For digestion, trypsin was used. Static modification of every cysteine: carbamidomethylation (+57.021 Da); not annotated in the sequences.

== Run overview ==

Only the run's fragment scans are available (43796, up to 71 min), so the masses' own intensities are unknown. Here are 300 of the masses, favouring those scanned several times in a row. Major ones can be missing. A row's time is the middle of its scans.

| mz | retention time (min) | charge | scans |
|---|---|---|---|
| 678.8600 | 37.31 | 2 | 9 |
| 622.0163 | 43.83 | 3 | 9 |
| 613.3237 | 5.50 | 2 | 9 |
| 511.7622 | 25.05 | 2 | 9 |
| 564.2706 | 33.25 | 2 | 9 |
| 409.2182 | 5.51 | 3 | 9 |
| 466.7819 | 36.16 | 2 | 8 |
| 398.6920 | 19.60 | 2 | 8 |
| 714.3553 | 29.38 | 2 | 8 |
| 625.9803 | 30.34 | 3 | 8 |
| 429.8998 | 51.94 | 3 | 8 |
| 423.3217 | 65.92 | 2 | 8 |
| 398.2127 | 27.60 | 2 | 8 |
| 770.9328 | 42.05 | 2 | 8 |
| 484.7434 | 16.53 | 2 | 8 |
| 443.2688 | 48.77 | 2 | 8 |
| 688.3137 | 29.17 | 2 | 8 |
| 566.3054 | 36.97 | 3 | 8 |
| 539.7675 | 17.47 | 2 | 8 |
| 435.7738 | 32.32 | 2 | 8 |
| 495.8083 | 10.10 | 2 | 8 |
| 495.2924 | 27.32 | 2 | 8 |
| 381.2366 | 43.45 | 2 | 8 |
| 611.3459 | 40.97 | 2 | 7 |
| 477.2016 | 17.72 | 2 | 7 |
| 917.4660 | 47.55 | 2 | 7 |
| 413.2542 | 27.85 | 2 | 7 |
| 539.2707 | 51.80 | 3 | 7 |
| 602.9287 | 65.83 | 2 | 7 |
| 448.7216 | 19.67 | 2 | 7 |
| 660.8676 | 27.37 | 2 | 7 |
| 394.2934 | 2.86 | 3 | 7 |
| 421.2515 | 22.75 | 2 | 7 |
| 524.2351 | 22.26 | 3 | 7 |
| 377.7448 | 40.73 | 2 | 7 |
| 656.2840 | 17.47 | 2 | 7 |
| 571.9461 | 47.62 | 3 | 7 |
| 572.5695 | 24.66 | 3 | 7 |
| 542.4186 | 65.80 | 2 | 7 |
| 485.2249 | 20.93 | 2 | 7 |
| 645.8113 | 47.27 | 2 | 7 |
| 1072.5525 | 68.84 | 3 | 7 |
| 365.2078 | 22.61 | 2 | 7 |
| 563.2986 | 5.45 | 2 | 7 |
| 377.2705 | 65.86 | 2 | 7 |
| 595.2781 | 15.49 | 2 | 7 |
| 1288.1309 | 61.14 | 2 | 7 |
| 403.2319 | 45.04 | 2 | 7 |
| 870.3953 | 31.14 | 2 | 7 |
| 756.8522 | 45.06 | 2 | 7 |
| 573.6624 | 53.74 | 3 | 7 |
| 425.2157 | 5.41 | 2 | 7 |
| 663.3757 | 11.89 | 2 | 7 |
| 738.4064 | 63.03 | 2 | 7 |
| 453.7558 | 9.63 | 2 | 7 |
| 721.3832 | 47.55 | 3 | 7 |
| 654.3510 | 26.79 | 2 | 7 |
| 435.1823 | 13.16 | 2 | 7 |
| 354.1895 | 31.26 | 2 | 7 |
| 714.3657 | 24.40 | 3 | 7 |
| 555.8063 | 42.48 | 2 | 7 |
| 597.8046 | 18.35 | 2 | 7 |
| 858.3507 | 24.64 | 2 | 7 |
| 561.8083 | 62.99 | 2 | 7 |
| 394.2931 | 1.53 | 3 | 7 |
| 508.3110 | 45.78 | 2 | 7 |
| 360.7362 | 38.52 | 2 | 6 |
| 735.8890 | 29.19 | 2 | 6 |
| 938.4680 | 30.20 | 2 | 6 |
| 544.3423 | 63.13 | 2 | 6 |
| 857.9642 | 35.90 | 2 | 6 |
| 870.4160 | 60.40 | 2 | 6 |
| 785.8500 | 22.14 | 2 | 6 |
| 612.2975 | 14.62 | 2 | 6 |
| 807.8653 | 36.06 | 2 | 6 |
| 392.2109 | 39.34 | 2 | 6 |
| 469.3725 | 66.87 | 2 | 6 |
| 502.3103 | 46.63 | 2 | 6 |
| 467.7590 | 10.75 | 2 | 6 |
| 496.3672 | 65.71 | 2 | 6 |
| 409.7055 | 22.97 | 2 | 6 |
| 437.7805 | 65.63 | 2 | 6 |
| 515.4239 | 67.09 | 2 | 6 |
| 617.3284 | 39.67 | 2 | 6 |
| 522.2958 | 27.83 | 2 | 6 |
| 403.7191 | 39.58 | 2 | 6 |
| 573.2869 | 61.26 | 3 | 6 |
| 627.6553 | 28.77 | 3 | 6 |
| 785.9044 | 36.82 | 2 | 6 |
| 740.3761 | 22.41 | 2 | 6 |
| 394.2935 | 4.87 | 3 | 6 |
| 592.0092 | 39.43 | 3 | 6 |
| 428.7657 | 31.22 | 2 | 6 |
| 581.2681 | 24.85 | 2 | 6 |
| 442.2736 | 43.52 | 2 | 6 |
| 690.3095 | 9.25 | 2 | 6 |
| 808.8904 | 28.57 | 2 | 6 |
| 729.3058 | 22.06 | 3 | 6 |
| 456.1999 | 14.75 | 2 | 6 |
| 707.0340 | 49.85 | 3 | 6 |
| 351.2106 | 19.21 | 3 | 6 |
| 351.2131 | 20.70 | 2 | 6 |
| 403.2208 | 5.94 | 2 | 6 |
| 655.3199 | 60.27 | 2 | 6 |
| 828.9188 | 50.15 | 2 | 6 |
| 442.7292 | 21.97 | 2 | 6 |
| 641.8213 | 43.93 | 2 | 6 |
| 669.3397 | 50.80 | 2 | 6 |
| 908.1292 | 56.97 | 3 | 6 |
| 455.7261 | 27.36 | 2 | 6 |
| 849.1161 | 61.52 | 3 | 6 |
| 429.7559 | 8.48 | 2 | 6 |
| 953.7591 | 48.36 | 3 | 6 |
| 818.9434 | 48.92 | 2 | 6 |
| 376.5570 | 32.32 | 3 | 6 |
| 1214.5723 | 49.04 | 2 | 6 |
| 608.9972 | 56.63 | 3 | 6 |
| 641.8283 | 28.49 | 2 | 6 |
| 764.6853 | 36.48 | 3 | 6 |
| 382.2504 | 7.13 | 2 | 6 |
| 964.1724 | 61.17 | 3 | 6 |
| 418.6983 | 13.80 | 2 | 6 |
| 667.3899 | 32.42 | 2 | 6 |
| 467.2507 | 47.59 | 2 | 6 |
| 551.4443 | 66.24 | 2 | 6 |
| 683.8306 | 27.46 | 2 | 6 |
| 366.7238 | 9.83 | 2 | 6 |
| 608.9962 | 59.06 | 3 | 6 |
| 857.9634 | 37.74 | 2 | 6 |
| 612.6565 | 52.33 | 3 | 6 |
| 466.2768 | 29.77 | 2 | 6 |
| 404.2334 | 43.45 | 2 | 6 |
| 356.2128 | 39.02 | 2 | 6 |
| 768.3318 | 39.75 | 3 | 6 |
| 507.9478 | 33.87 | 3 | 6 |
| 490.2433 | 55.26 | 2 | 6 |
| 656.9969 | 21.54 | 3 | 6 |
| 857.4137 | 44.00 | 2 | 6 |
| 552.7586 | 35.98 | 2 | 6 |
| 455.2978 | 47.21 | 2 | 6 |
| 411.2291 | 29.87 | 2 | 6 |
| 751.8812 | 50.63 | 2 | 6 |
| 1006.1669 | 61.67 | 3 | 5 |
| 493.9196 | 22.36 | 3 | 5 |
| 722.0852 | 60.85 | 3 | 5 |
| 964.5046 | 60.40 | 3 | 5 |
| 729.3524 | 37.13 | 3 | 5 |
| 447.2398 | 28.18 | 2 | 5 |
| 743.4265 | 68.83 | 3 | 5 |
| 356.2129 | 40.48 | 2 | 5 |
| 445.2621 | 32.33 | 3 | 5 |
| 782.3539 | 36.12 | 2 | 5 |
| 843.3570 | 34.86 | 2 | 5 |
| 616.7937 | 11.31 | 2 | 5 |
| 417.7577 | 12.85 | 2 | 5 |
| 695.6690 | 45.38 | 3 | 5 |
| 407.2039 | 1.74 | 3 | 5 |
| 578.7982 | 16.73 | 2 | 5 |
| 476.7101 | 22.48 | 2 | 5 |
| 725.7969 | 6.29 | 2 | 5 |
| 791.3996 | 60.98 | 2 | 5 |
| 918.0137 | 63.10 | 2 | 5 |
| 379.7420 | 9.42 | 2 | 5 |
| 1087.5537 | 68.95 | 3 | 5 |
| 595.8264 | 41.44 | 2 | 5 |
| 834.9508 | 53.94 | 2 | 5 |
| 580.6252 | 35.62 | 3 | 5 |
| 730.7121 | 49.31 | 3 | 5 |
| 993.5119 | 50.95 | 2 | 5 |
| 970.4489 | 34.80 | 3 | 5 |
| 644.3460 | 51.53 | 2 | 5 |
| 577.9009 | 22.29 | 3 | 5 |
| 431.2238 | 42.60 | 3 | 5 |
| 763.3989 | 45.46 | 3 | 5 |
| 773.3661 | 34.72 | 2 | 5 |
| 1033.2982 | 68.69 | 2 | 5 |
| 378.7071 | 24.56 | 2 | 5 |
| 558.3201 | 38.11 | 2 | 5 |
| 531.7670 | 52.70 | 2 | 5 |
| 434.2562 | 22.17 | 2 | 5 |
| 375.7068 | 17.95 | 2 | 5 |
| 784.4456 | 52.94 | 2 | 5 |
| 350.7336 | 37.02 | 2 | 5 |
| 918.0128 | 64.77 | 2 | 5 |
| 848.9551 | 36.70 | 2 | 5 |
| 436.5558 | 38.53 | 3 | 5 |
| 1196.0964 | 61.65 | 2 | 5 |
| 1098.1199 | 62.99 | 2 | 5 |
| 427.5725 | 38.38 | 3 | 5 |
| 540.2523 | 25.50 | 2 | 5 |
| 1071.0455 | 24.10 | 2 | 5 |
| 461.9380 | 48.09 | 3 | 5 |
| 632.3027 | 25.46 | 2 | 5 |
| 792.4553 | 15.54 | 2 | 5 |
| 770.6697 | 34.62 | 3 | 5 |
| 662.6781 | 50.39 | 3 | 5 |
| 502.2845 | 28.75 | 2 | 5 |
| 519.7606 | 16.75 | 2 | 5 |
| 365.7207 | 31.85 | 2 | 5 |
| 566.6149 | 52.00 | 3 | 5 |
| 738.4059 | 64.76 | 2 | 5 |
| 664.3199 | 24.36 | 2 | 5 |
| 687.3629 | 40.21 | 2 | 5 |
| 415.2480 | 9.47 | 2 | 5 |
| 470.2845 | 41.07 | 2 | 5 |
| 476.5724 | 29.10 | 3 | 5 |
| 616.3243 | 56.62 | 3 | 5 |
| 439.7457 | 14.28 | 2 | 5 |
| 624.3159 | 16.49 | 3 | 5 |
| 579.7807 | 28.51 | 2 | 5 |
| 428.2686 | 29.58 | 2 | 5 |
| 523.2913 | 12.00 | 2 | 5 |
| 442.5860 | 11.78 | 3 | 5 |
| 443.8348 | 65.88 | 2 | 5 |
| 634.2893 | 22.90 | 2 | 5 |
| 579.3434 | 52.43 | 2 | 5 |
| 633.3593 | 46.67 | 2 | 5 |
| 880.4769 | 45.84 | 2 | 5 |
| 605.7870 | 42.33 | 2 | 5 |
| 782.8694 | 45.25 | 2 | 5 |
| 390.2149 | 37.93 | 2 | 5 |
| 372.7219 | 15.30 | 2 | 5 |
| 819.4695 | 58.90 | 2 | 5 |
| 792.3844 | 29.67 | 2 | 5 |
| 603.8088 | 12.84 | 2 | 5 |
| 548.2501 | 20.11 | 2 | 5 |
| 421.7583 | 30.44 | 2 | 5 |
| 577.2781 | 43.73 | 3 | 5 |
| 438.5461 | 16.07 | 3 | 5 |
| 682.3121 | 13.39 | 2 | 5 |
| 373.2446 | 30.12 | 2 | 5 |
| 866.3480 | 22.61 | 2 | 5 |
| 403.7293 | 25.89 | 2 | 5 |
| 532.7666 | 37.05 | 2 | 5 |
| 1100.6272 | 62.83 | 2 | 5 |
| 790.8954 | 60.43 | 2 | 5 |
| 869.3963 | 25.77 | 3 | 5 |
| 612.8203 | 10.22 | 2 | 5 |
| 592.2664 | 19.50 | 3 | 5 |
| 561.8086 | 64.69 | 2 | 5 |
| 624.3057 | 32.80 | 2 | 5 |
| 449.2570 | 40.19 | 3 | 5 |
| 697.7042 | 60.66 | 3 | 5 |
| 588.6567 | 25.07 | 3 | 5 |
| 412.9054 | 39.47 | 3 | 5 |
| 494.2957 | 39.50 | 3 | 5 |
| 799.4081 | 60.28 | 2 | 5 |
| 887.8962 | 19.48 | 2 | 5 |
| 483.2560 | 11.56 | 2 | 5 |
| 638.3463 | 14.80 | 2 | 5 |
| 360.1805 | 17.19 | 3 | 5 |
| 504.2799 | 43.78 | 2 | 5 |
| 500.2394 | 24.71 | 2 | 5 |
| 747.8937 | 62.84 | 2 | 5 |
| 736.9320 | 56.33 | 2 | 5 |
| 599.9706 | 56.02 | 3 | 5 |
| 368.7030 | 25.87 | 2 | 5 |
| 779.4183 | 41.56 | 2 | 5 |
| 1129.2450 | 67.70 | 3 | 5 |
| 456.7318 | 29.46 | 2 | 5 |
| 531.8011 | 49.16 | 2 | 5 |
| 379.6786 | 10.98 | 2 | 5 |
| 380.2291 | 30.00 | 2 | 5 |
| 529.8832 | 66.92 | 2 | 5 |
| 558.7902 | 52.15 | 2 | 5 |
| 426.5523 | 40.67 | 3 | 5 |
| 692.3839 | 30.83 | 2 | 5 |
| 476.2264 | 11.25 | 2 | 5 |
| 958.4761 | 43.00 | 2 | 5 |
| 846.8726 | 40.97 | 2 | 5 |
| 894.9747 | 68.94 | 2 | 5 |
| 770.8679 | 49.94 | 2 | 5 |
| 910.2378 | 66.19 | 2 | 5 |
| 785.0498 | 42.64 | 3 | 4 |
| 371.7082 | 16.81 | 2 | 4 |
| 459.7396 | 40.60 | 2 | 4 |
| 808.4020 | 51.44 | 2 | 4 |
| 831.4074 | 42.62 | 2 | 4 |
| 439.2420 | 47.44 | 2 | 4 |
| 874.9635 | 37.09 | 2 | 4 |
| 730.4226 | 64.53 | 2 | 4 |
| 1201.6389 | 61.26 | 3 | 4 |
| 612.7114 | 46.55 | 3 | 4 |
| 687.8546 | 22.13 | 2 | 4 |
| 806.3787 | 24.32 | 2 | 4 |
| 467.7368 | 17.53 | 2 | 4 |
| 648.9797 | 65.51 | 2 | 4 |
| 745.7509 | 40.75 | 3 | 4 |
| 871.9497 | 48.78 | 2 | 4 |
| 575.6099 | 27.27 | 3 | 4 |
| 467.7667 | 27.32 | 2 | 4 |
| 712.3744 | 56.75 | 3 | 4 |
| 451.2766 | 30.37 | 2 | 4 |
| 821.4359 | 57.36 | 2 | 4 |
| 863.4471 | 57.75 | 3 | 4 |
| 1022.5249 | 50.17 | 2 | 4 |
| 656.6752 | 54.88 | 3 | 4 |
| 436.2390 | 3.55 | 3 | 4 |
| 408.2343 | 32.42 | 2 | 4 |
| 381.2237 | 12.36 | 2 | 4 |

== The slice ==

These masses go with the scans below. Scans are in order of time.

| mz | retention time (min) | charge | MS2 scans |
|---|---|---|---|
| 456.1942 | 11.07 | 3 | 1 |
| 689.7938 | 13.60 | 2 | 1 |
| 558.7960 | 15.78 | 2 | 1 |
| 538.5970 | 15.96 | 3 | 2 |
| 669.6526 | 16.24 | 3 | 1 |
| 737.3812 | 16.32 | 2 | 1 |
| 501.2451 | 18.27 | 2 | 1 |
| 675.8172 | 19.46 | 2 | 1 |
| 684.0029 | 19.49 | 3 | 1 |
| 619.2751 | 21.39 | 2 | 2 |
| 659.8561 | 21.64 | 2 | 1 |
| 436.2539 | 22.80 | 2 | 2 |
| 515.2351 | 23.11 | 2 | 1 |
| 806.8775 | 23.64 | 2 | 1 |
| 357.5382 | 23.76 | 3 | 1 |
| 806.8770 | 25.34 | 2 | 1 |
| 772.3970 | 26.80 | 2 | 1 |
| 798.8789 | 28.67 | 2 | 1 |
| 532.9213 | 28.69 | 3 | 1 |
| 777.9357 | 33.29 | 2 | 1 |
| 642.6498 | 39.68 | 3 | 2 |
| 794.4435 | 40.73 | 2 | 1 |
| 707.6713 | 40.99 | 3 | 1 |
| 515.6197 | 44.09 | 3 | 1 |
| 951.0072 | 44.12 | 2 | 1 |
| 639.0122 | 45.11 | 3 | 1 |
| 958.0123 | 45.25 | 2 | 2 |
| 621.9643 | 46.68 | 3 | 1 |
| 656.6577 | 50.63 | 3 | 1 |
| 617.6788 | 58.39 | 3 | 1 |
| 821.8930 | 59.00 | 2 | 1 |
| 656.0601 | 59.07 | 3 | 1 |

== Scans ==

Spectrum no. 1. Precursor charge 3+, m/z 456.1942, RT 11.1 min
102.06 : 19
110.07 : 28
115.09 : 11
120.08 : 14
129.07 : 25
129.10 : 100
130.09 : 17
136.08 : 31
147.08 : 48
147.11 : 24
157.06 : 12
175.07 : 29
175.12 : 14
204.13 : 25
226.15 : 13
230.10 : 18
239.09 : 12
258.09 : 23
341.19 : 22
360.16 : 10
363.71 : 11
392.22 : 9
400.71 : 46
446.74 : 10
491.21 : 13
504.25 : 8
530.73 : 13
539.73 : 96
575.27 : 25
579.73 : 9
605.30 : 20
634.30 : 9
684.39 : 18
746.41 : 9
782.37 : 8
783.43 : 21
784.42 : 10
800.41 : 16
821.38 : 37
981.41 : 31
Assignments: 147.11 y1 +K, 204.13 y2 +G, 341.19 y3 +H, 504.25 y4 +Y, 605.30 y5 +T, 821.38 y7 +SE, 981.41 y8 +C, 491.21 y8^2+, 539.73 y9^2+ +P, 360.16 y9^3+, 175.07 b2 +SS, 129.10 y1-18, 130.09 y1-17, 530.73 y9-18^2+, 157.06 b2-18, 147.08 a2, 230.10 int PC-28, 258.09 int PC, 102.06 E immonium, 110.07 H immonium, 136.08 Y immonium
Candidate: SSNPCSETYHGK (high)

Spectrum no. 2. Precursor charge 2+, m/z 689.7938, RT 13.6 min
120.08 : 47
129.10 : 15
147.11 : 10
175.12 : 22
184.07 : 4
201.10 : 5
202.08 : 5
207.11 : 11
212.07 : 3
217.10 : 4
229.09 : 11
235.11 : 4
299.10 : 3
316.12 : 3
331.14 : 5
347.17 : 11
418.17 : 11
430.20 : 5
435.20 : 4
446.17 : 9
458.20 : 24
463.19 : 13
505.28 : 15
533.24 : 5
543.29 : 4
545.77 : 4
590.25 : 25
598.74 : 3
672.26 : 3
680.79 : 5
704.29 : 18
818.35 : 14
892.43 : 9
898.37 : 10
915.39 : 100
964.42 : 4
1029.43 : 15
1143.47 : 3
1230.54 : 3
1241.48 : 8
Assignments: 175.12 y1 +R, 347.17 y3 +GD, 533.24 y5 +GE, 590.25 y6 +G, 704.29 y7 +N, 818.35 y8 +N, 915.39 y9 +P, 458.20 y9^2+, 1029.43 y10 +N, 1143.47 y11 +N, 235.11 b2 +FS, 463.19 b4 +NN, 898.37 y9-17, 217.10 b2-18, 331.14 b3-18, 446.17 b4-17, 207.11 a2, 435.20 a4, 184.07 int SN-18, 201.10 int NN-28, 202.08 int SN, 229.09 int NN, 316.12 int SNN, 120.08 F immonium
Candidate: FSNNPNNGGEGDR picked at isotope +1 (high)

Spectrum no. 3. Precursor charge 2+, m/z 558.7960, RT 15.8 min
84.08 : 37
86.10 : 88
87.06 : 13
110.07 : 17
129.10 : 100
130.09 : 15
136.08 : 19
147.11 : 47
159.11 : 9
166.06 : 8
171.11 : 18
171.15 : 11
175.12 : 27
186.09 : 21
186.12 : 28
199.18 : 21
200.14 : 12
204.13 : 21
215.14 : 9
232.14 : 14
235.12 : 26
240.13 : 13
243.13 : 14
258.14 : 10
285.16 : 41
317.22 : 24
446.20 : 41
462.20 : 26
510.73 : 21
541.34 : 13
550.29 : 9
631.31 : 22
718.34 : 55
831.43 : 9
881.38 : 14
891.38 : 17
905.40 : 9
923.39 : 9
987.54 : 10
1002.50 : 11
Assignments: 147.11 y1 +K, 631.31 y6, 718.34 y7 +S, 831.43 y8 +L, 1002.50 y10 +GN, 171.11 b2 +IG, 285.16 b3 +N, 129.10 y1-18, 130.09 y1-17, 258.14 y2-17, 84.08 K-17 immonium, 86.10 L/I immonium, 87.06 N immonium
Candidate: IGNLSGGNQQK picked at isotope +1 (high)

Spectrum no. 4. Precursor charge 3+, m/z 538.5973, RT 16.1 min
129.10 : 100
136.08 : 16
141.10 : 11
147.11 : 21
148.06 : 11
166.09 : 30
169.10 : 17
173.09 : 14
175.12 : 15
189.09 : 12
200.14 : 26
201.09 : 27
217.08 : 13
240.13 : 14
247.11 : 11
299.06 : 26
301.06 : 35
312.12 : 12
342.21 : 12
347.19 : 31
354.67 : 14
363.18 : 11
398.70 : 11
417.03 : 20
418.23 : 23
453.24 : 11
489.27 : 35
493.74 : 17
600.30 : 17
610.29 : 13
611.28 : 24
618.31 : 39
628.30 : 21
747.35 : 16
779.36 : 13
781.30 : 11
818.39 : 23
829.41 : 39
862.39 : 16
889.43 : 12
Assignments: -
Candidate: no peptide assigned

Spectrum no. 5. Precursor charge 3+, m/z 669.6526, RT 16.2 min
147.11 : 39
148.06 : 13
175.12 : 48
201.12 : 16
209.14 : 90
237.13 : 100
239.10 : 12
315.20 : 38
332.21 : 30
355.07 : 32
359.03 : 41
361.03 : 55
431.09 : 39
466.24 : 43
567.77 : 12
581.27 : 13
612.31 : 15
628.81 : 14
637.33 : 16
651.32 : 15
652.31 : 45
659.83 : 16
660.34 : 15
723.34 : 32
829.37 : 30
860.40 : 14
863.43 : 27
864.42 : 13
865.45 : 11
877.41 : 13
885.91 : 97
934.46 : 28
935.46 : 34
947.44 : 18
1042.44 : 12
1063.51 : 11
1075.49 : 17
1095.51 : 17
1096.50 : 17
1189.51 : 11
Assignments: 175.12 y1 +R, 466.24 y4 +GYA, 581.27 y5 +D, 652.31 y6 +A, 723.34 y7 +A, 860.40 y8 +H, 947.44 y9 +S, 1075.49 y11 +GA, 829.37 y16^2+, 885.91 y17^2+ +L, 935.46 y18^2+ +V, 237.13 b2 +HV, 877.41 y17-17^2+, 332.21 b3-18, 209.14 a2
Candidate: HVLTSHEQGASHAADGYAR (high)

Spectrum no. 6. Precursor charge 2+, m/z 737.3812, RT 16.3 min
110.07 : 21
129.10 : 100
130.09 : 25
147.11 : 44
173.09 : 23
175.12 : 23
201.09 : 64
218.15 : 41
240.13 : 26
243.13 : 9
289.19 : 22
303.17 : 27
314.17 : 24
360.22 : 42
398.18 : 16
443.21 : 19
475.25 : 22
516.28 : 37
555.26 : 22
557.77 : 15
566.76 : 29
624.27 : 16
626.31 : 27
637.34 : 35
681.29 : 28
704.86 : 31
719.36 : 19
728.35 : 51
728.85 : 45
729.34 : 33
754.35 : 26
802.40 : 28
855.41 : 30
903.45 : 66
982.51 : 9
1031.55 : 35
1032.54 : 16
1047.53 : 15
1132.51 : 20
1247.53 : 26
Assignments: 147.11 y1 +K, 218.15 y2 +A, 289.19 y3 +A, 360.22 y4 +A, 475.25 y5 +D, 802.40 y8 +NNV, 903.45 y9 +T, 1031.55 y10 +K, 516.28 y10^2+, 637.34 y12^2+ +LE, 201.09 b2 +AE, 314.17 b3 +L, 443.21 b4 +E, 557.77 b10^2+, 129.10 y1-18, 130.09 y1-17, 173.09 a2, 243.13 int EL
Candidate: AELEKTNNVDAAAK (high)

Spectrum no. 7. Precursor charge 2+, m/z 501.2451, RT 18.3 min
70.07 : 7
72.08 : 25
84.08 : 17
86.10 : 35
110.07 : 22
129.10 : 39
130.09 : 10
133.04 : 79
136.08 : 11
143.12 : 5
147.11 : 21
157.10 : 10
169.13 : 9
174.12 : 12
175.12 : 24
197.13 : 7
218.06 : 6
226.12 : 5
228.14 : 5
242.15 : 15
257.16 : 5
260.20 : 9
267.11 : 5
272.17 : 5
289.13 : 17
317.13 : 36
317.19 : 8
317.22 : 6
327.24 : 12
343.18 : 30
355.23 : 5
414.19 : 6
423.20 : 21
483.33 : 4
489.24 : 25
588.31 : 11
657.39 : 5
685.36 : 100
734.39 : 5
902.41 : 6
Assignments: 175.12 y1 +R, 317.19 y3 +AA, 489.24 y5 +GD, 588.31 y6 +V, 685.36 y7 +P, 343.18 y7^2+, 423.20 y8^2+ +C, 902.41 y9 +G, 157.10 b2 +VG, 317.13 b3 +C, 414.19 y8-18^2+, 129.10 a2, 289.13 a3, 169.13 int PV-28, 197.13 int PV, 218.06 int GC, 70.07 P immonium, 72.08 V immonium, 133.04 C(cam) immonium
Candidate: VGCPVGDAAR (high)

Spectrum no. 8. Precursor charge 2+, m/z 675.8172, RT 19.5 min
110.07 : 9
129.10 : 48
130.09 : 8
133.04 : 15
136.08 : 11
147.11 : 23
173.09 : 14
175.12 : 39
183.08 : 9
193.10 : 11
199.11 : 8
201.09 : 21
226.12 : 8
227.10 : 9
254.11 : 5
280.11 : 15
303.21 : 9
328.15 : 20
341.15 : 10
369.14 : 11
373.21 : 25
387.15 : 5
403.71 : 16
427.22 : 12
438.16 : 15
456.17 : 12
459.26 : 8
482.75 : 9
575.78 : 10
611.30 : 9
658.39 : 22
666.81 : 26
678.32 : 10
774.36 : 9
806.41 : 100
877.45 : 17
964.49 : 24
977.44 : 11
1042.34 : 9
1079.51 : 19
Assignments: 147.11 y1 +K, 303.21 y2 +R, 806.41 y7, 403.71 y7^2+, 877.45 y8 +A, 964.49 y9 +S, 482.75 y9^2+, 1079.51 y10 +D, 575.78 y11^2+ +A, 611.30 y12^2+ +A, 201.09 b2 +EA, 387.15 b4 +AD, 129.10 y1-18, 130.09 y1-17, 183.08 b2-18, 254.11 b3-18, 369.14 b4-18, 456.17 b5-18, 173.09 a2, 666.81 precursor-18^2+
Candidate: EAADSAPSFGDRK (high)

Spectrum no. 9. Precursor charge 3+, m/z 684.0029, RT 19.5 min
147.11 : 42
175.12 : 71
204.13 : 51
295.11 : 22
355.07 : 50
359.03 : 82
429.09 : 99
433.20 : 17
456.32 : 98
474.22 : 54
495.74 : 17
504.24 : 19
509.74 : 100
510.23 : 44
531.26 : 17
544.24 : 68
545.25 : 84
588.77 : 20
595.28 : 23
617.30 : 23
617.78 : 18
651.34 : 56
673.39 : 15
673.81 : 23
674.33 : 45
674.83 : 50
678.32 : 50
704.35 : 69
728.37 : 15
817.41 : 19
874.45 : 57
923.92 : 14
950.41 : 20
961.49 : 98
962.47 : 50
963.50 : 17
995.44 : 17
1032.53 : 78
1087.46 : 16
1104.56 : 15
Assignments: 147.11 y1 +K, 204.13 y2 +G, 433.20 y4 +ND, 504.24 y5 +A, 704.35 y7 +SL, 874.45 y9 +GL, 961.49 y10 +S, 1032.53 y11 +A, 728.37 y15^2+, 595.28 b5, 474.22 b8^2+ +THN, 509.74 b9^2+ +A, 545.25 b10^2+ +A, 588.77 b11^2+ +S, 673.81 b13^2+ +GL, 923.92 b18^2+, 678.32 precursor-17^3+
Candidate: KDVHDTHNAASGLSLANDGK (high)

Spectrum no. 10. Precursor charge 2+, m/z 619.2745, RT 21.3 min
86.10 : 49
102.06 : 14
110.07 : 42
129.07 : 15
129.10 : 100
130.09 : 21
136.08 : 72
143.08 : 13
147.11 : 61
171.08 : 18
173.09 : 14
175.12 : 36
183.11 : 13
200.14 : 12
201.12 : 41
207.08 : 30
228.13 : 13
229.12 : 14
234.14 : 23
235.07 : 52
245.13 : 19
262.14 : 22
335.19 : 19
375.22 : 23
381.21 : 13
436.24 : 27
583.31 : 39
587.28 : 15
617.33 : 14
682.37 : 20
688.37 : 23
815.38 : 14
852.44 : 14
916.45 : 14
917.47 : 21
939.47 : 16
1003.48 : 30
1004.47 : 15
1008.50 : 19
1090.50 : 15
Assignments: 147.11 y1 +K, 234.14 y2 +S, 335.19 y3 +T, 436.24 y4 +T, 583.31 y5 +F, 682.37 y6 +V, 916.45 y8 +SM(+15.99), 1003.48 y9 +S, 1090.50 y10 +S, 235.07 b2 +M(+15.99)S, 129.10 y1-18, 130.09 y1-17, 852.44 y8-64, 939.47 y9-64, 171.08 b2-64, 207.08 a2
Candidate: M(+15.99)SSSM(+15.99)VFTTSK (high)

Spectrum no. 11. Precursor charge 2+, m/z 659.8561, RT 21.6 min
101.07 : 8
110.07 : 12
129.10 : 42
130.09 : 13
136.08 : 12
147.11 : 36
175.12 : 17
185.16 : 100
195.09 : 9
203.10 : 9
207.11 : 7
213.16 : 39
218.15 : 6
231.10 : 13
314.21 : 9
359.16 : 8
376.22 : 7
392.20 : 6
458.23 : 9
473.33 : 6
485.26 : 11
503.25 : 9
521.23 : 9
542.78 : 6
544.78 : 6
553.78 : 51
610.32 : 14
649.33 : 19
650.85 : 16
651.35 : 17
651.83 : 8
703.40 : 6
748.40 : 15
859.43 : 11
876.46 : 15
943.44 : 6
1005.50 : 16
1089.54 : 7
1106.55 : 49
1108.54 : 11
Assignments: 147.11 y1 +K, 392.20 y3 +NM, 649.33 y5 +KE, 748.40 y6 +V, 876.46 y7 +Q, 1005.50 y8 +E, 1106.55 y9 +T, 553.78 y9^2+, 610.32 y10^2+ +I, 213.16 b2 +VI, 314.21 b3 +T, 129.10 y1-18, 130.09 y1-17, 859.43 y7-17, 544.78 y9-18^2+, 185.16 a2, 650.85 precursor-18^2+, 203.10 int TE-28, 231.10 int TE, 359.16 int TEQ, 458.23 int TEQV, 101.07 Q immonium, 651.35 precursor-18^2+ 13C
Candidate: VITEQVKENMK (high)

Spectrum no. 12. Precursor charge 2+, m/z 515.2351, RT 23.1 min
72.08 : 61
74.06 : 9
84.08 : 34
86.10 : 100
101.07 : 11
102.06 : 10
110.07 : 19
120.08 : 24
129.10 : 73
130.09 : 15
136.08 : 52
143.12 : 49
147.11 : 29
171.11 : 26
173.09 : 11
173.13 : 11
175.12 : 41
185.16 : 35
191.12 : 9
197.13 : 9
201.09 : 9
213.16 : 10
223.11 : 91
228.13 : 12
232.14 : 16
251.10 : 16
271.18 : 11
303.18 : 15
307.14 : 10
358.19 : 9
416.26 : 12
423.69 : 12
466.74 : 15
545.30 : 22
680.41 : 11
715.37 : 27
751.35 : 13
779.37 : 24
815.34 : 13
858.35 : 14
Assignments: 175.12 y1 +R, 232.14 y2 +G, 303.18 y3 +A, 416.26 y4 +L, 545.30 y5 +E, 779.37 y7 +SM(+15.99), 251.10 b2 +SY, 715.37 y7-64, 223.11 a2, 86.10 L/I immonium, 102.06 E immonium, 136.08 Y immonium
Candidate: SYSM(+15.99)ELAGR (high)

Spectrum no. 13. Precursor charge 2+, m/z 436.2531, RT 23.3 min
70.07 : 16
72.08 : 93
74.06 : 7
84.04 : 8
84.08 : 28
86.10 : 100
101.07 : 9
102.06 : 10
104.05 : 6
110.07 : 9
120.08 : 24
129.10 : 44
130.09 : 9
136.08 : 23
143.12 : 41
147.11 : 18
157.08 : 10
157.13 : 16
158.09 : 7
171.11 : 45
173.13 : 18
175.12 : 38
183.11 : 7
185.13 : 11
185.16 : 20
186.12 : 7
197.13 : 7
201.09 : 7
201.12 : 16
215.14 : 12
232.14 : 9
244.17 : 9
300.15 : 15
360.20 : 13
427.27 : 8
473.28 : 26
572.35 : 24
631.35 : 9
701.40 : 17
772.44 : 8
Assignments: 175.12 y1 +R, 232.14 y2 +G, 360.20 y3 +Q, 473.28 y4 +L, 572.35 y5 +V, 701.40 y6 +E, 772.44 y7 +A, 171.11 b2 +VA, 300.15 b3 +E, 158.09 y1-17, 143.12 a2, 201.09 int AE, 72.08 V immonium, 84.04 E-18 immonium, 86.10 L/I immonium, 101.07 Q immonium, 102.06 E immonium
Candidate: VAEVLQGR (high)

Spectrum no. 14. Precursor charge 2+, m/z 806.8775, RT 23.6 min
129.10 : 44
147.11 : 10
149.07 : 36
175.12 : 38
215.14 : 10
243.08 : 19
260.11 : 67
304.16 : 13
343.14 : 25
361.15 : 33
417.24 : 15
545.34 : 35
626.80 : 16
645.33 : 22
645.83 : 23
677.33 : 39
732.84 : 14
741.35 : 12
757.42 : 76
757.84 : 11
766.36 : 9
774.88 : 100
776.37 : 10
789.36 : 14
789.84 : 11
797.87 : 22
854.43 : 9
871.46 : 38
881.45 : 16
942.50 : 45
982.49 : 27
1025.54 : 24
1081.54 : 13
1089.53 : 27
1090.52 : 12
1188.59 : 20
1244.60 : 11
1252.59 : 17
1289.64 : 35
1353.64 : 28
Assignments: 175.12 y1 +R, 304.16 y2 +E, 417.24 y3 +I, 545.34 y4 +K, 757.42 y6 +PD, 871.46 y7 +N, 942.50 y8 +A, 1089.53 y9 +M(+15.99), 1252.59 y10 +Y, 626.80 y10^2+, 1353.64 y11 +T, 677.33 y11^2+, 741.35 y12^2+ +Q, 260.11 b2 +MQ, 361.15 b3 +T, 854.43 y7-17, 1025.54 y9-64, 1188.59 y10-64, 1289.64 y11-64, 645.33 y11-64^2+, 732.84 y12-17^2+, 243.08 b2-17, 343.14 b3-18, 774.88 precursor-64^2+, 797.87 precursor-18^2+, 645.83 y11-64^2+ 13C
Candidate: MQTYM(+15.99)ANPDKIER (high)

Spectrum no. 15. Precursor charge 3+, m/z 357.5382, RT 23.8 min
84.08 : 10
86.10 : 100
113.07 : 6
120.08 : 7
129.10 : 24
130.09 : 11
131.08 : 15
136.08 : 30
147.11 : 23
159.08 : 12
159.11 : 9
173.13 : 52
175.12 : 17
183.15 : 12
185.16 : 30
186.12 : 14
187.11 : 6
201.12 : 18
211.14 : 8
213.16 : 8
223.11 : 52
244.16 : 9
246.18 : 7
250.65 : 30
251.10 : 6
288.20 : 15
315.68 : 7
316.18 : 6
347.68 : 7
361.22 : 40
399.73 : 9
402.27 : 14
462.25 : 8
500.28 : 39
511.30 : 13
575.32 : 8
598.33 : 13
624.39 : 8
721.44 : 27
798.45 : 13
Assignments: 147.11 y1 +K, 131.08 y2^2+ +N, 511.30 y4 +HI, 598.33 y5 +S, 798.45 y7 +SL, 399.73 y7^2+, 159.08 b2 +AS, 462.25 b9^2+, 129.10 y1-18, 130.09 y1-17, 244.16 a3, 84.08 K-17 immonium, 86.10 L/I immonium
Candidate: ASLSLSHINK picked at isotope +1 (high)

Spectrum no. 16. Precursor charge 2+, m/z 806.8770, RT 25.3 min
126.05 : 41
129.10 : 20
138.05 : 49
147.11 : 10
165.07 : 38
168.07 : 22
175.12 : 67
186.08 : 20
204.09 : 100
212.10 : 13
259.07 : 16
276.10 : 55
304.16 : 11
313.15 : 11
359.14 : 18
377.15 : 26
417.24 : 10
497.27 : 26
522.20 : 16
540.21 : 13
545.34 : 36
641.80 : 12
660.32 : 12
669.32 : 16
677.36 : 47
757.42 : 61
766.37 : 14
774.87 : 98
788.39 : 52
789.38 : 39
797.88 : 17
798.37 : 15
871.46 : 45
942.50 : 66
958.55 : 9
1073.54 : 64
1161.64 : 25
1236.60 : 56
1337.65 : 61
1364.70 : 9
The same precursor as scan 14, but 2 min later. A modification may sit on another residue here, which would move the fragments between the two sites. The peaks in common include scan 14's y1, y2, y3, y4, y6, y7 and y8.
Assignments: 175.12 y1 +R, 304.16 y2 +E, 417.24 y3 +I, 545.34 y4 +K, 757.42 y6 +PD, 871.46 y7 +N, 942.50 y8 +A, 1073.54 y9 +M, 1236.60 y10 +Y, 1337.65 y11 +T, 669.32 y11^2+, 276.10 b2 +M(+15.99)Q, 377.15 b3 +T, 540.21 b4 +Y, 660.32 y11-18^2+, 212.10 b2-64, 259.07 b2-17, 313.15 b3-64, 359.14 b3-18, 522.20 b4-18, 774.87 precursor-64^2+, 798.37 precursor-17^2+
Candidate: M(+15.99)QTYMANPDKIER (high)

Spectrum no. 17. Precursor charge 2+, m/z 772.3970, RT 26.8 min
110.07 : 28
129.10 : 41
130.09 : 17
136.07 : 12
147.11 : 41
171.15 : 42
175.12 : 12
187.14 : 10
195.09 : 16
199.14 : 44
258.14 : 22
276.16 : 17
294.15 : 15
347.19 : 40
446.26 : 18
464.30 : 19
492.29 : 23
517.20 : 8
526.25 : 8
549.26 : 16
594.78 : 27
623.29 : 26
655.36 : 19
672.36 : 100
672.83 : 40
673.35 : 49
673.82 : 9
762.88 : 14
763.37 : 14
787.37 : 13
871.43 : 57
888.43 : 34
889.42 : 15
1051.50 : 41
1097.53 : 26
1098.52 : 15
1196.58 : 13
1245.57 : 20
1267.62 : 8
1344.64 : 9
Assignments: 147.11 y1 +K, 276.16 y2 +E, 347.19 y3 +A, 446.26 y4 +V, 672.36 y6 +PE, 787.37 y7 +D, 888.43 y8 +T, 1051.50 y9 +Y, 526.25 y9^2+, 594.78 y10^2+ +H, 1245.57 y11 +G, 623.29 y11^2+, 1344.64 y12 +V, 672.83 y12^2+, 199.14 b2 +VV, 492.29 b5 +VGH, 655.36 b6 +Y, 871.43 b8 +TD, 1097.53 b10 +PE, 549.26 b10^2+, 1196.58 b11 +V, 1267.62 b12 +A, 129.10 y1-18, 130.09 y1-17, 258.14 y2-18, 171.15 a2, 464.30 a5, 762.88 precursor-18^2+, 763.37 precursor-17^2+, 195.09 int GH, 294.15 int VGH, 110.07 H immonium, 136.07 Y immonium
Candidate: VVVGHYTDPEVAEK picked at isotope +1 (high)

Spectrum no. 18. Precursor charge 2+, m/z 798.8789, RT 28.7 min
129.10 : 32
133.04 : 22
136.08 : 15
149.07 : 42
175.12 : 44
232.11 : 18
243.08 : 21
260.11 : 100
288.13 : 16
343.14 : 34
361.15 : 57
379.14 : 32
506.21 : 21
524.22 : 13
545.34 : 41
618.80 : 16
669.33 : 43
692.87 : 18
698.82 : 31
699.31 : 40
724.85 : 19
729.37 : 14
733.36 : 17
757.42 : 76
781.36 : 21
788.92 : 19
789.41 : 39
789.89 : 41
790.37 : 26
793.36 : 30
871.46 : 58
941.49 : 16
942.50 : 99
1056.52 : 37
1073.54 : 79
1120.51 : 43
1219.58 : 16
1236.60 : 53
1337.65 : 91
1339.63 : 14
Relative to scan 16, this peptide measures about 16.00 Da lighter. Shared peaks include scan 16's y4, y6, y7, y8, y9, y10, y11 and y11^2+. Shifted by that mass: that scan's b2 to 260.11, b3 to 361.15, b4 to 524.22.
Assignments: 175.12 y1 +R, 545.34 y4 +KIE, 757.42 y6 +PD, 871.46 y7 +N, 942.50 y8 +A, 1073.54 y9 +M, 1236.60 y10 +Y, 618.80 y10^2+, 1337.65 y11 +T, 669.33 y11^2+, 733.36 y12^2+ +Q, 260.11 b2 +MQ, 361.15 b3 +T, 524.22 b4 +Y, 1056.52 y9-17, 1219.58 y10-17, 724.85 y12-17^2+, 243.08 b2-17, 343.14 b3-18, 506.21 b4-18, 232.11 a2, 790.37 precursor-17^2+, 136.08 Y immonium
Candidate: MQTYMANPDKIER (high)

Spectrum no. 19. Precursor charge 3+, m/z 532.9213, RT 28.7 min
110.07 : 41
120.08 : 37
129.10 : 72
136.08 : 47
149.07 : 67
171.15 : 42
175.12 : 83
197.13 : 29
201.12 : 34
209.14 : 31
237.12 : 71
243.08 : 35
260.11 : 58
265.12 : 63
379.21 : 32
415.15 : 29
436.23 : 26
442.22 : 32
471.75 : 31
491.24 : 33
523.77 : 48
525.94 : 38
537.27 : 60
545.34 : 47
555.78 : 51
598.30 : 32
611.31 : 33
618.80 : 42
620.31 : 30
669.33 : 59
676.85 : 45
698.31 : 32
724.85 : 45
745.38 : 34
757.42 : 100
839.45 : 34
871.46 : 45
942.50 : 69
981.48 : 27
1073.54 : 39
The same neutral mass as scan 18, in a different charge state and at about the same time. Shared peaks include that scan's y1, y4, y6, y7, y8, y9, y10^2+ and y11^2+.
Assignments: 175.12 y1 +R, 545.34 y4 +KIE, 757.42 y6 +PD, 379.21 y6^2+, 871.46 y7 +N, 436.23 y7^2+, 942.50 y8 +A, 471.75 y8^2+, 1073.54 y9 +M, 537.27 y9^2+, 618.80 y10^2+ +Y, 669.33 y11^2+ +T, 260.11 b2 +MQ, 724.85 y12-17^2+, 243.08 b2-17, 237.12 int TY-28, 265.12 int TY, 136.08 Y immonium
Candidate: MQTYMANPDKIER (high)

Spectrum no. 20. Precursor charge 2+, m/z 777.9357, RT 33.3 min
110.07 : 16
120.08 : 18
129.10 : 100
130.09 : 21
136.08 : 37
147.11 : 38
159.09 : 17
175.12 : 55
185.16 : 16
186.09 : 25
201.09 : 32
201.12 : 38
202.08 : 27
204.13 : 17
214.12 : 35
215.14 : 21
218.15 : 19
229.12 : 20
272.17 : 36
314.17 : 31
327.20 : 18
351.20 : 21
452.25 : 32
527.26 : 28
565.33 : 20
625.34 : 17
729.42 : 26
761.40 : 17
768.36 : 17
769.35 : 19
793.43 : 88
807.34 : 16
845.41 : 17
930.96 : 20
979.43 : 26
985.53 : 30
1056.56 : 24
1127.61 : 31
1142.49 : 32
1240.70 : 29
Assignments: 147.11 y1 +K, 218.15 y2 +A, 729.42 y7, 985.53 y10 +GAQ, 1056.56 y11 +A, 1127.61 y12 +A, 1240.70 y13 +L, 129.10 y1-18, 130.09 y1-17, 201.12 y2-17, 314.17 int DVV, 159.09 W immonium
Candidate: KWLAAGAQPTDVVAK (high)

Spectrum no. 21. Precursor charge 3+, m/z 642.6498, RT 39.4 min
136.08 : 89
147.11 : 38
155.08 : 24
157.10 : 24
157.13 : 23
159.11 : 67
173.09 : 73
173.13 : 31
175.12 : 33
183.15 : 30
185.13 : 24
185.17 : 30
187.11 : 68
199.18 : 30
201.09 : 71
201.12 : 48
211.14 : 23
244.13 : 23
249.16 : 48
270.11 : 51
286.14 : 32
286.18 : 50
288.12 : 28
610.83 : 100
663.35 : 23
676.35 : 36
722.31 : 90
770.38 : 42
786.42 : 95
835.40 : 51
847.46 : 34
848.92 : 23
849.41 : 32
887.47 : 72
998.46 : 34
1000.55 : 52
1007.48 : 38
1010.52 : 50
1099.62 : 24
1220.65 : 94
Assignments: 147.11 y1 +K, 847.46 y8, 1010.52 y9 +Y, 1220.65 y11 +PI, 610.83 y11^2+, 676.35 y12^2+ +M, 770.38 y14^2+ +GM, 201.09 b2 +AE, 270.11 b3-18, 173.09 a2, 244.13 int SVG, 136.08 Y immonium
Candidate: AESVGMMPIYTGVKGEEK (fairly high)
Probable second peptide in the scan: VGEYISEAMER [z=2] - 157.10 b2, 175.12 y1, 286.14 b3, 722.31 y6, 835.40 y7, 998.46 y8

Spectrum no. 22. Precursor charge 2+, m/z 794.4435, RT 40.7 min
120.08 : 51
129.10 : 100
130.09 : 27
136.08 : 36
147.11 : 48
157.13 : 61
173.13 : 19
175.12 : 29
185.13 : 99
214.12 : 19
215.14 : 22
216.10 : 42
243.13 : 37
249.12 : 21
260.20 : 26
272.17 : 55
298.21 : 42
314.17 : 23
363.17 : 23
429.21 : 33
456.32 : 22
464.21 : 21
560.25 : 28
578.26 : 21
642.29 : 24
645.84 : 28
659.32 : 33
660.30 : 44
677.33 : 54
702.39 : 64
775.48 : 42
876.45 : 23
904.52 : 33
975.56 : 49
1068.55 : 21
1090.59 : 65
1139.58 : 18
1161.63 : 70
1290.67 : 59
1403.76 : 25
Assignments: 147.11 y1 +K, 260.20 y2 +L, 456.32 y4 +PV, 775.48 y6 +YR, 904.52 y7 +E, 975.56 y8 +A, 1090.59 y9 +D, 1161.63 y10 +A, 1290.67 y11 +E, 645.84 y11^2+, 1403.76 y12 +L, 702.39 y12^2+, 185.13 b2 +AL, 298.21 b3 +L, 129.10 y1-18, 130.09 y1-17, 157.13 a2, 215.14 int LE-28, 243.13 int LE, 314.17 int LEA, 136.08 Y immonium
Candidate: ALLEADAEYRPVLK (high)

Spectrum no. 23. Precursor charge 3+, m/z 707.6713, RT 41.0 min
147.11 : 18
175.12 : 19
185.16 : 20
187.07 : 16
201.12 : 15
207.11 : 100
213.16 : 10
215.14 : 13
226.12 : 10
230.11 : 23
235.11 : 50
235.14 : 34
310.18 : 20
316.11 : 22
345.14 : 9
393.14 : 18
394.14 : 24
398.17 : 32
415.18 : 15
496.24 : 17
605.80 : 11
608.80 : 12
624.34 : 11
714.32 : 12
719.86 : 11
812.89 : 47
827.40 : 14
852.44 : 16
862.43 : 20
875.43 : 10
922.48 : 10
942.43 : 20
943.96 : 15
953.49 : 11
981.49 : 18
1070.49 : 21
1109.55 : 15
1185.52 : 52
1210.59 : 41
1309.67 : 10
Assignments: 147.11 y1 +K, 310.18 y2 +Y, 496.24 y4 +GE, 624.34 y5 +K, 852.44 y7 +DI, 981.49 y8 +E, 1109.55 y9 +Q, 1210.59 y10 +T, 605.80 y10^2+, 1309.67 y11 +V, 719.86 y12^2+ +E, 812.89 y14^2+ +GE, 862.43 y15^2+ +V, 943.96 y16^2+ +Y, 235.11 b2 +SF, 398.17 b3 +Y, 207.11 a2, 187.07 int GE, 201.12 int VT, 230.11 int TQ, 316.11 int GEE, 415.18 int VGEE
Candidate: SFYVGEEVTQEDIKGEYK (high)

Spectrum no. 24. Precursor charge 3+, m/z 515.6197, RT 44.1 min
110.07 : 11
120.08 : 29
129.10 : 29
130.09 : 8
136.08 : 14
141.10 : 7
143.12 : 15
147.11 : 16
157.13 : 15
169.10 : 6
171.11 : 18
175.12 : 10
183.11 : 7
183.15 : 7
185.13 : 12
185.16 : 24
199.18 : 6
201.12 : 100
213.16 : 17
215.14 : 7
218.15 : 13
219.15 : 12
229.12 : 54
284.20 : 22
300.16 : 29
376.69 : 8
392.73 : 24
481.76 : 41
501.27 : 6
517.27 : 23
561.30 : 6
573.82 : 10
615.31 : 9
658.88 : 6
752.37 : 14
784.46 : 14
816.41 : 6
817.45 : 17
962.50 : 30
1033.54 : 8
Assignments: 147.11 y1 +K, 218.15 y2 +A, 501.27 y5 +GPE, 615.31 y6 +N, 752.37 y7 +H, 376.69 y7^2+, 962.50 y9 +PL, 481.76 y9^2+, 1033.54 y10 +A, 517.27 y10^2+, 573.82 y11^2+ +L, 658.88 y13^2+ +AV, 229.12 b2 +DL, 300.16 b3 +A, 129.10 y1-18, 130.09 y1-17, 201.12 a2, 141.10 int AP-28, 143.12 int AV-28, 157.13 int LA-28, 169.10 int AP, 171.11 int AV, 185.13 int LA, 185.16 int VL-28, 213.16 int VL, 284.20 int LAV, 110.07 H immonium
Candidate: DLAVLAPLHNGPEAK (high)

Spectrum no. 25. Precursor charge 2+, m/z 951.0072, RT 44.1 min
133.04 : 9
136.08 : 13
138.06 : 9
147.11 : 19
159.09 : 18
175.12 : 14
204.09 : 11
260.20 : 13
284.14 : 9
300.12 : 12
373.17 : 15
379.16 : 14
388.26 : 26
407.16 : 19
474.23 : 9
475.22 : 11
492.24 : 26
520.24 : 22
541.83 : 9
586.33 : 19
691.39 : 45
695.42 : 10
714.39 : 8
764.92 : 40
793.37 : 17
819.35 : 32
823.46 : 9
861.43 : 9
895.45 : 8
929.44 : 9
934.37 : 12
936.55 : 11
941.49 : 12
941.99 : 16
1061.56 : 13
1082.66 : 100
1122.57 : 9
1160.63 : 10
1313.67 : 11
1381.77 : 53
Assignments: 147.11 y1 +K, 260.20 y2 +I, 388.26 y4 +GA, 1082.66 y10, 541.83 y10^2+, 941.49 precursor-17^2+, 941.99 precursor-17^2+ 13C
Candidate: IGADFPTDPKEQLVGAIK picked at isotope +2 (low)

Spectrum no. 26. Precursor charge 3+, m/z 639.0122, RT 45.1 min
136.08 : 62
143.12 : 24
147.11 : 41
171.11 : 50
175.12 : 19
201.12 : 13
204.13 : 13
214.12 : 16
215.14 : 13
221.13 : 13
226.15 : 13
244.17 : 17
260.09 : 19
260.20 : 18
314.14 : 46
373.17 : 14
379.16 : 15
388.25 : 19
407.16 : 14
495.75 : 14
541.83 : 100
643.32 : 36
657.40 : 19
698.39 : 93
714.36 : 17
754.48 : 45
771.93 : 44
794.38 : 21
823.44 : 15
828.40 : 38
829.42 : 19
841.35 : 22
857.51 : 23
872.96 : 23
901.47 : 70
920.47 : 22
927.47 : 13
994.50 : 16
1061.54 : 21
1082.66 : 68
Assignments: -
Candidate: not identified

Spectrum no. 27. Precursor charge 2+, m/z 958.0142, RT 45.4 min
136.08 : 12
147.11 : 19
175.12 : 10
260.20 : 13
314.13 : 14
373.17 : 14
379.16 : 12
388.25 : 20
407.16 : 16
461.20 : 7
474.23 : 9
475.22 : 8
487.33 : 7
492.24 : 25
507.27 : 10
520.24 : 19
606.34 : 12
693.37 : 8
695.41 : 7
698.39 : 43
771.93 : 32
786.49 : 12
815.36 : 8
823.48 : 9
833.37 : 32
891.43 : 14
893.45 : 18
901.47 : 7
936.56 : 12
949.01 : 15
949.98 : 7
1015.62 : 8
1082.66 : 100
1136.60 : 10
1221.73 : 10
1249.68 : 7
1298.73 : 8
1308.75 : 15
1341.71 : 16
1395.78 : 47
Assignments: -
Candidate: unidentified

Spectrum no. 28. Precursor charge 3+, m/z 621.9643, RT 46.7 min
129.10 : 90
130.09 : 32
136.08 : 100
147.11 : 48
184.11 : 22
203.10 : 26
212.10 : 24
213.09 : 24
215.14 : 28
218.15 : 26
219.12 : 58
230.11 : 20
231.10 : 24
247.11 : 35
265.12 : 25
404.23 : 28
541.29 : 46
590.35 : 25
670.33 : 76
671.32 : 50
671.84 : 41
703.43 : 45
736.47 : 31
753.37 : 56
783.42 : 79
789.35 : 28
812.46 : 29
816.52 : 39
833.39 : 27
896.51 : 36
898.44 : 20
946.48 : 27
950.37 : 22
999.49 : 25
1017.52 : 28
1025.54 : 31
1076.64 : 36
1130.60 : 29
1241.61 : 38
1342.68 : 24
Assignments: 147.11 y1 +K, 218.15 y2 +A, 404.23 y3 +W, 541.29 y4 +H, 670.33 y5 +E, 783.42 y6 +I, 896.51 y7 +L, 1025.54 y8 +E, 1241.61 y10 +SE, 1342.68 y11 +T, 671.84 y11^2+, 753.37 y12^2+ +Y, 230.11 b3 +AGT, 129.10 y1-18, 130.09 y1-17, 212.10 b3-18, 950.37 b9-18, 203.10 int TE-28, 213.09 int TE-18, 231.10 int TE, 247.11 int YT-18, 265.12 int YT, 136.08 Y immonium
Candidate: AGTEYTSEELIEHWAK (high)
Probable second peptide in the scan: KNPLGLIIALDENKEAK [z=3] - 736.47 b7, 946.48 y8, 1017.52 y9, 1130.60 y10

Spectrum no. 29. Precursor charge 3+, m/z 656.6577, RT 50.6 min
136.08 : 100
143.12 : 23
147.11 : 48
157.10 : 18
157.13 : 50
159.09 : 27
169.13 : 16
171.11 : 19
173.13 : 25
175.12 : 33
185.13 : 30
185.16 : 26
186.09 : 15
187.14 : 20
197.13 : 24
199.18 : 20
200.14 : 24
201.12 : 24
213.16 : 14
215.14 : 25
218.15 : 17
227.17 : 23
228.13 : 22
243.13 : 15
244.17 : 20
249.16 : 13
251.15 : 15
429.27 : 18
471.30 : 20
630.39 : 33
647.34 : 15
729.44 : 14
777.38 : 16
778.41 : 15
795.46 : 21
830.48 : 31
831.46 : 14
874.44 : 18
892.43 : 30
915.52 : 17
Assignments: 147.11 y1 +K, 218.15 y2 +A, 630.39 y6, 729.44 y7 +V, 915.52 y9 +DA, 778.41 y14^2+, 892.43 y16^2+ +NN, 200.14 y2-18, 201.12 y2-17, 157.10 a2, 136.08 Y immonium
Candidate: SPNNYGKYEDAVAN(+0.98)ILAK (medium)

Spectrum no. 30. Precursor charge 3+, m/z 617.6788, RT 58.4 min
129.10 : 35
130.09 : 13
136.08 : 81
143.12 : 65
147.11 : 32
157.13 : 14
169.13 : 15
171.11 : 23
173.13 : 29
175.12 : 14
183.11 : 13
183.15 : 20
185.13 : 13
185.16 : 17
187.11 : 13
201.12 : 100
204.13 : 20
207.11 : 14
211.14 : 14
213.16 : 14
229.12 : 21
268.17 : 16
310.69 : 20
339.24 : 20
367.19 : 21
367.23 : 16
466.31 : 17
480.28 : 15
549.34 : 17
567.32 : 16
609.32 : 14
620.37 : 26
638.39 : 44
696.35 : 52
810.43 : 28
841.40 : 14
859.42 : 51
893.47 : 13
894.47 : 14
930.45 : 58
Assignments: -
Candidate: no reliable match

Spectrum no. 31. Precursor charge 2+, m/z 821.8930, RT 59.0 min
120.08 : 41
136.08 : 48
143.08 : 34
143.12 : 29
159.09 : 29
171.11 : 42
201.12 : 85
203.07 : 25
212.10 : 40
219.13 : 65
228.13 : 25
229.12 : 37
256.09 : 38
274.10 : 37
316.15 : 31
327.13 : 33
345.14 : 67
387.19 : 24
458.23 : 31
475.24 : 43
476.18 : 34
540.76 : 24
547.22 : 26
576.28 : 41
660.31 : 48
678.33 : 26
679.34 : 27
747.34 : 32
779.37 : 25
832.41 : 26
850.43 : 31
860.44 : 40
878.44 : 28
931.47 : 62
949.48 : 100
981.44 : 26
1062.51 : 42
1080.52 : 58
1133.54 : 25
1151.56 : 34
Assignments: 219.13 y2 +IS, 171.11 b2 +VA, 228.13 b3 +G, 678.33 b6 +TWY, 878.44 b8 +SL, 949.48 b9 +A, 1080.52 b10 +M, 1151.56 b11 +A, 201.12 y2-18, 316.15 y3-18, 660.31 b6-18, 860.44 b8-18, 931.47 b9-18, 1062.51 b10-18, 1133.54 b11-18, 143.12 a2, 143.08 int AA, 203.07 int SD, 229.12 int DI, 345.14 int AASD, 387.19 int ASDI, 136.08 Y immonium, 159.09 W immonium
Candidate: VAGTWYSLAMAASDIS (high)

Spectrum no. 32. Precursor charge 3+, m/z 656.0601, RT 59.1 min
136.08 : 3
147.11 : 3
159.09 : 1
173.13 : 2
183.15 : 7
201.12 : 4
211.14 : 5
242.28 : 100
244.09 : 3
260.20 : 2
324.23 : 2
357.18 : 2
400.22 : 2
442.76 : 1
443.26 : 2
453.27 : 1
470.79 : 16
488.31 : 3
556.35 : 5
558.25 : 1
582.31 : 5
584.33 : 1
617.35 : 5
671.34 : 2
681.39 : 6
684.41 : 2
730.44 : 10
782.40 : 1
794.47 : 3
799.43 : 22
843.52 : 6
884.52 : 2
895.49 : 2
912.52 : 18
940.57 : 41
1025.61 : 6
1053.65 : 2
Assignments: 147.11 y1 +K, 260.20 y2 +L, 488.31 y4 +EV, 617.35 y5 +E, 730.44 y6 +L, 843.52 y7 +L, 940.57 y8 +P, 470.79 y8^2+, 1053.65 y9 +L, 443.26 b4, 556.35 b5 +I, 684.41 b6 +Q, 799.43 b7 +D, 400.22 b7^2+, 912.52 b8 +I, 1025.61 b9 +L, 782.40 b7-17, 895.49 b8-17, 884.52 a8, 173.13 int IS-28, 183.15 int LP-28, 201.12 int IS, 211.14 int LP, 244.09 int QD, 324.23 int ILP, 357.18 int IQD, 453.27 int PLLE, 582.31 int PLLEE, 681.39 int PLLEEV
Candidate: KISNIQDILPLLEEVLK picked at isotope +1 (high)

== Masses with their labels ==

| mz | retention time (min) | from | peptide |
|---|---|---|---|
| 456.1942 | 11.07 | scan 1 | SSNPCSETYHGK |
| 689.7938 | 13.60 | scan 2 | FSNNPNNGGEGDR picked at isotope +1 |
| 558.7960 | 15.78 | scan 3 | IGNLSGGNQQK picked at isotope +1 |
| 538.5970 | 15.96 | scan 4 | unlabelled |
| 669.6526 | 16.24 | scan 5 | HVLTSHEQGASHAADGYAR |
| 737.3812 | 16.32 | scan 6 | AELEKTNNVDAAAK |
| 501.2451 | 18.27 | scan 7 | VGCPVGDAAR |
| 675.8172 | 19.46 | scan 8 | EAADSAPSFGDRK |
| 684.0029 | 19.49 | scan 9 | KDVHDTHNAASGLSLANDGK |
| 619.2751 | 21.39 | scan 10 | M(+15.99)SSSM(+15.99)VFTTSK |
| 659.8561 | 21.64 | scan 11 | VITEQVKENMK |
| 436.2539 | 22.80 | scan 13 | VAEVLQGR |
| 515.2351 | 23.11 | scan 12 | SYSM(+15.99)ELAGR |
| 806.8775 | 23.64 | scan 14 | MQTYM(+15.99)ANPDKIER |
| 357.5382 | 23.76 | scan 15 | ASLSLSHINK picked at isotope +1 |
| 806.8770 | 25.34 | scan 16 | M(+15.99)QTYMANPDKIER |
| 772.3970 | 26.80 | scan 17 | VVVGHYTDPEVAEK picked at isotope +1 |
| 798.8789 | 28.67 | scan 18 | MQTYMANPDKIER |
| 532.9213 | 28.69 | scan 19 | MQTYMANPDKIER |
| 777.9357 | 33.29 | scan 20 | KWLAAGAQPTDVVAK |
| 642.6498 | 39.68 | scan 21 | AESVGMMPIYTGVKGEEK |
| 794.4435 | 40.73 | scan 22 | ALLEADAEYRPVLK |
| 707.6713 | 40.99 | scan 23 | SFYVGEEVTQEDIKGEYK |
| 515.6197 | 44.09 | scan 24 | DLAVLAPLHNGPEAK |
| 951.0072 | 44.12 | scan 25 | IGADFPTDPKEQLVGAIK picked at isotope +2 (uncertain) |
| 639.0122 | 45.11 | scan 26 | unlabelled |
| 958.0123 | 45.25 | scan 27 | unlabelled |
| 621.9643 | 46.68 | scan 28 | AGTEYTSEELIEHWAK |
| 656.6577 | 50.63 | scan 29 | SPNNYGKYEDAVAN(+0.98)ILAK (uncertain) |
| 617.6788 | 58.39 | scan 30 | unlabelled |
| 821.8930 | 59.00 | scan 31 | VAGTWYSLAMAASDIS |
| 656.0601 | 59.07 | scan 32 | KISNIQDILPLLEEVLK picked at isotope +1 |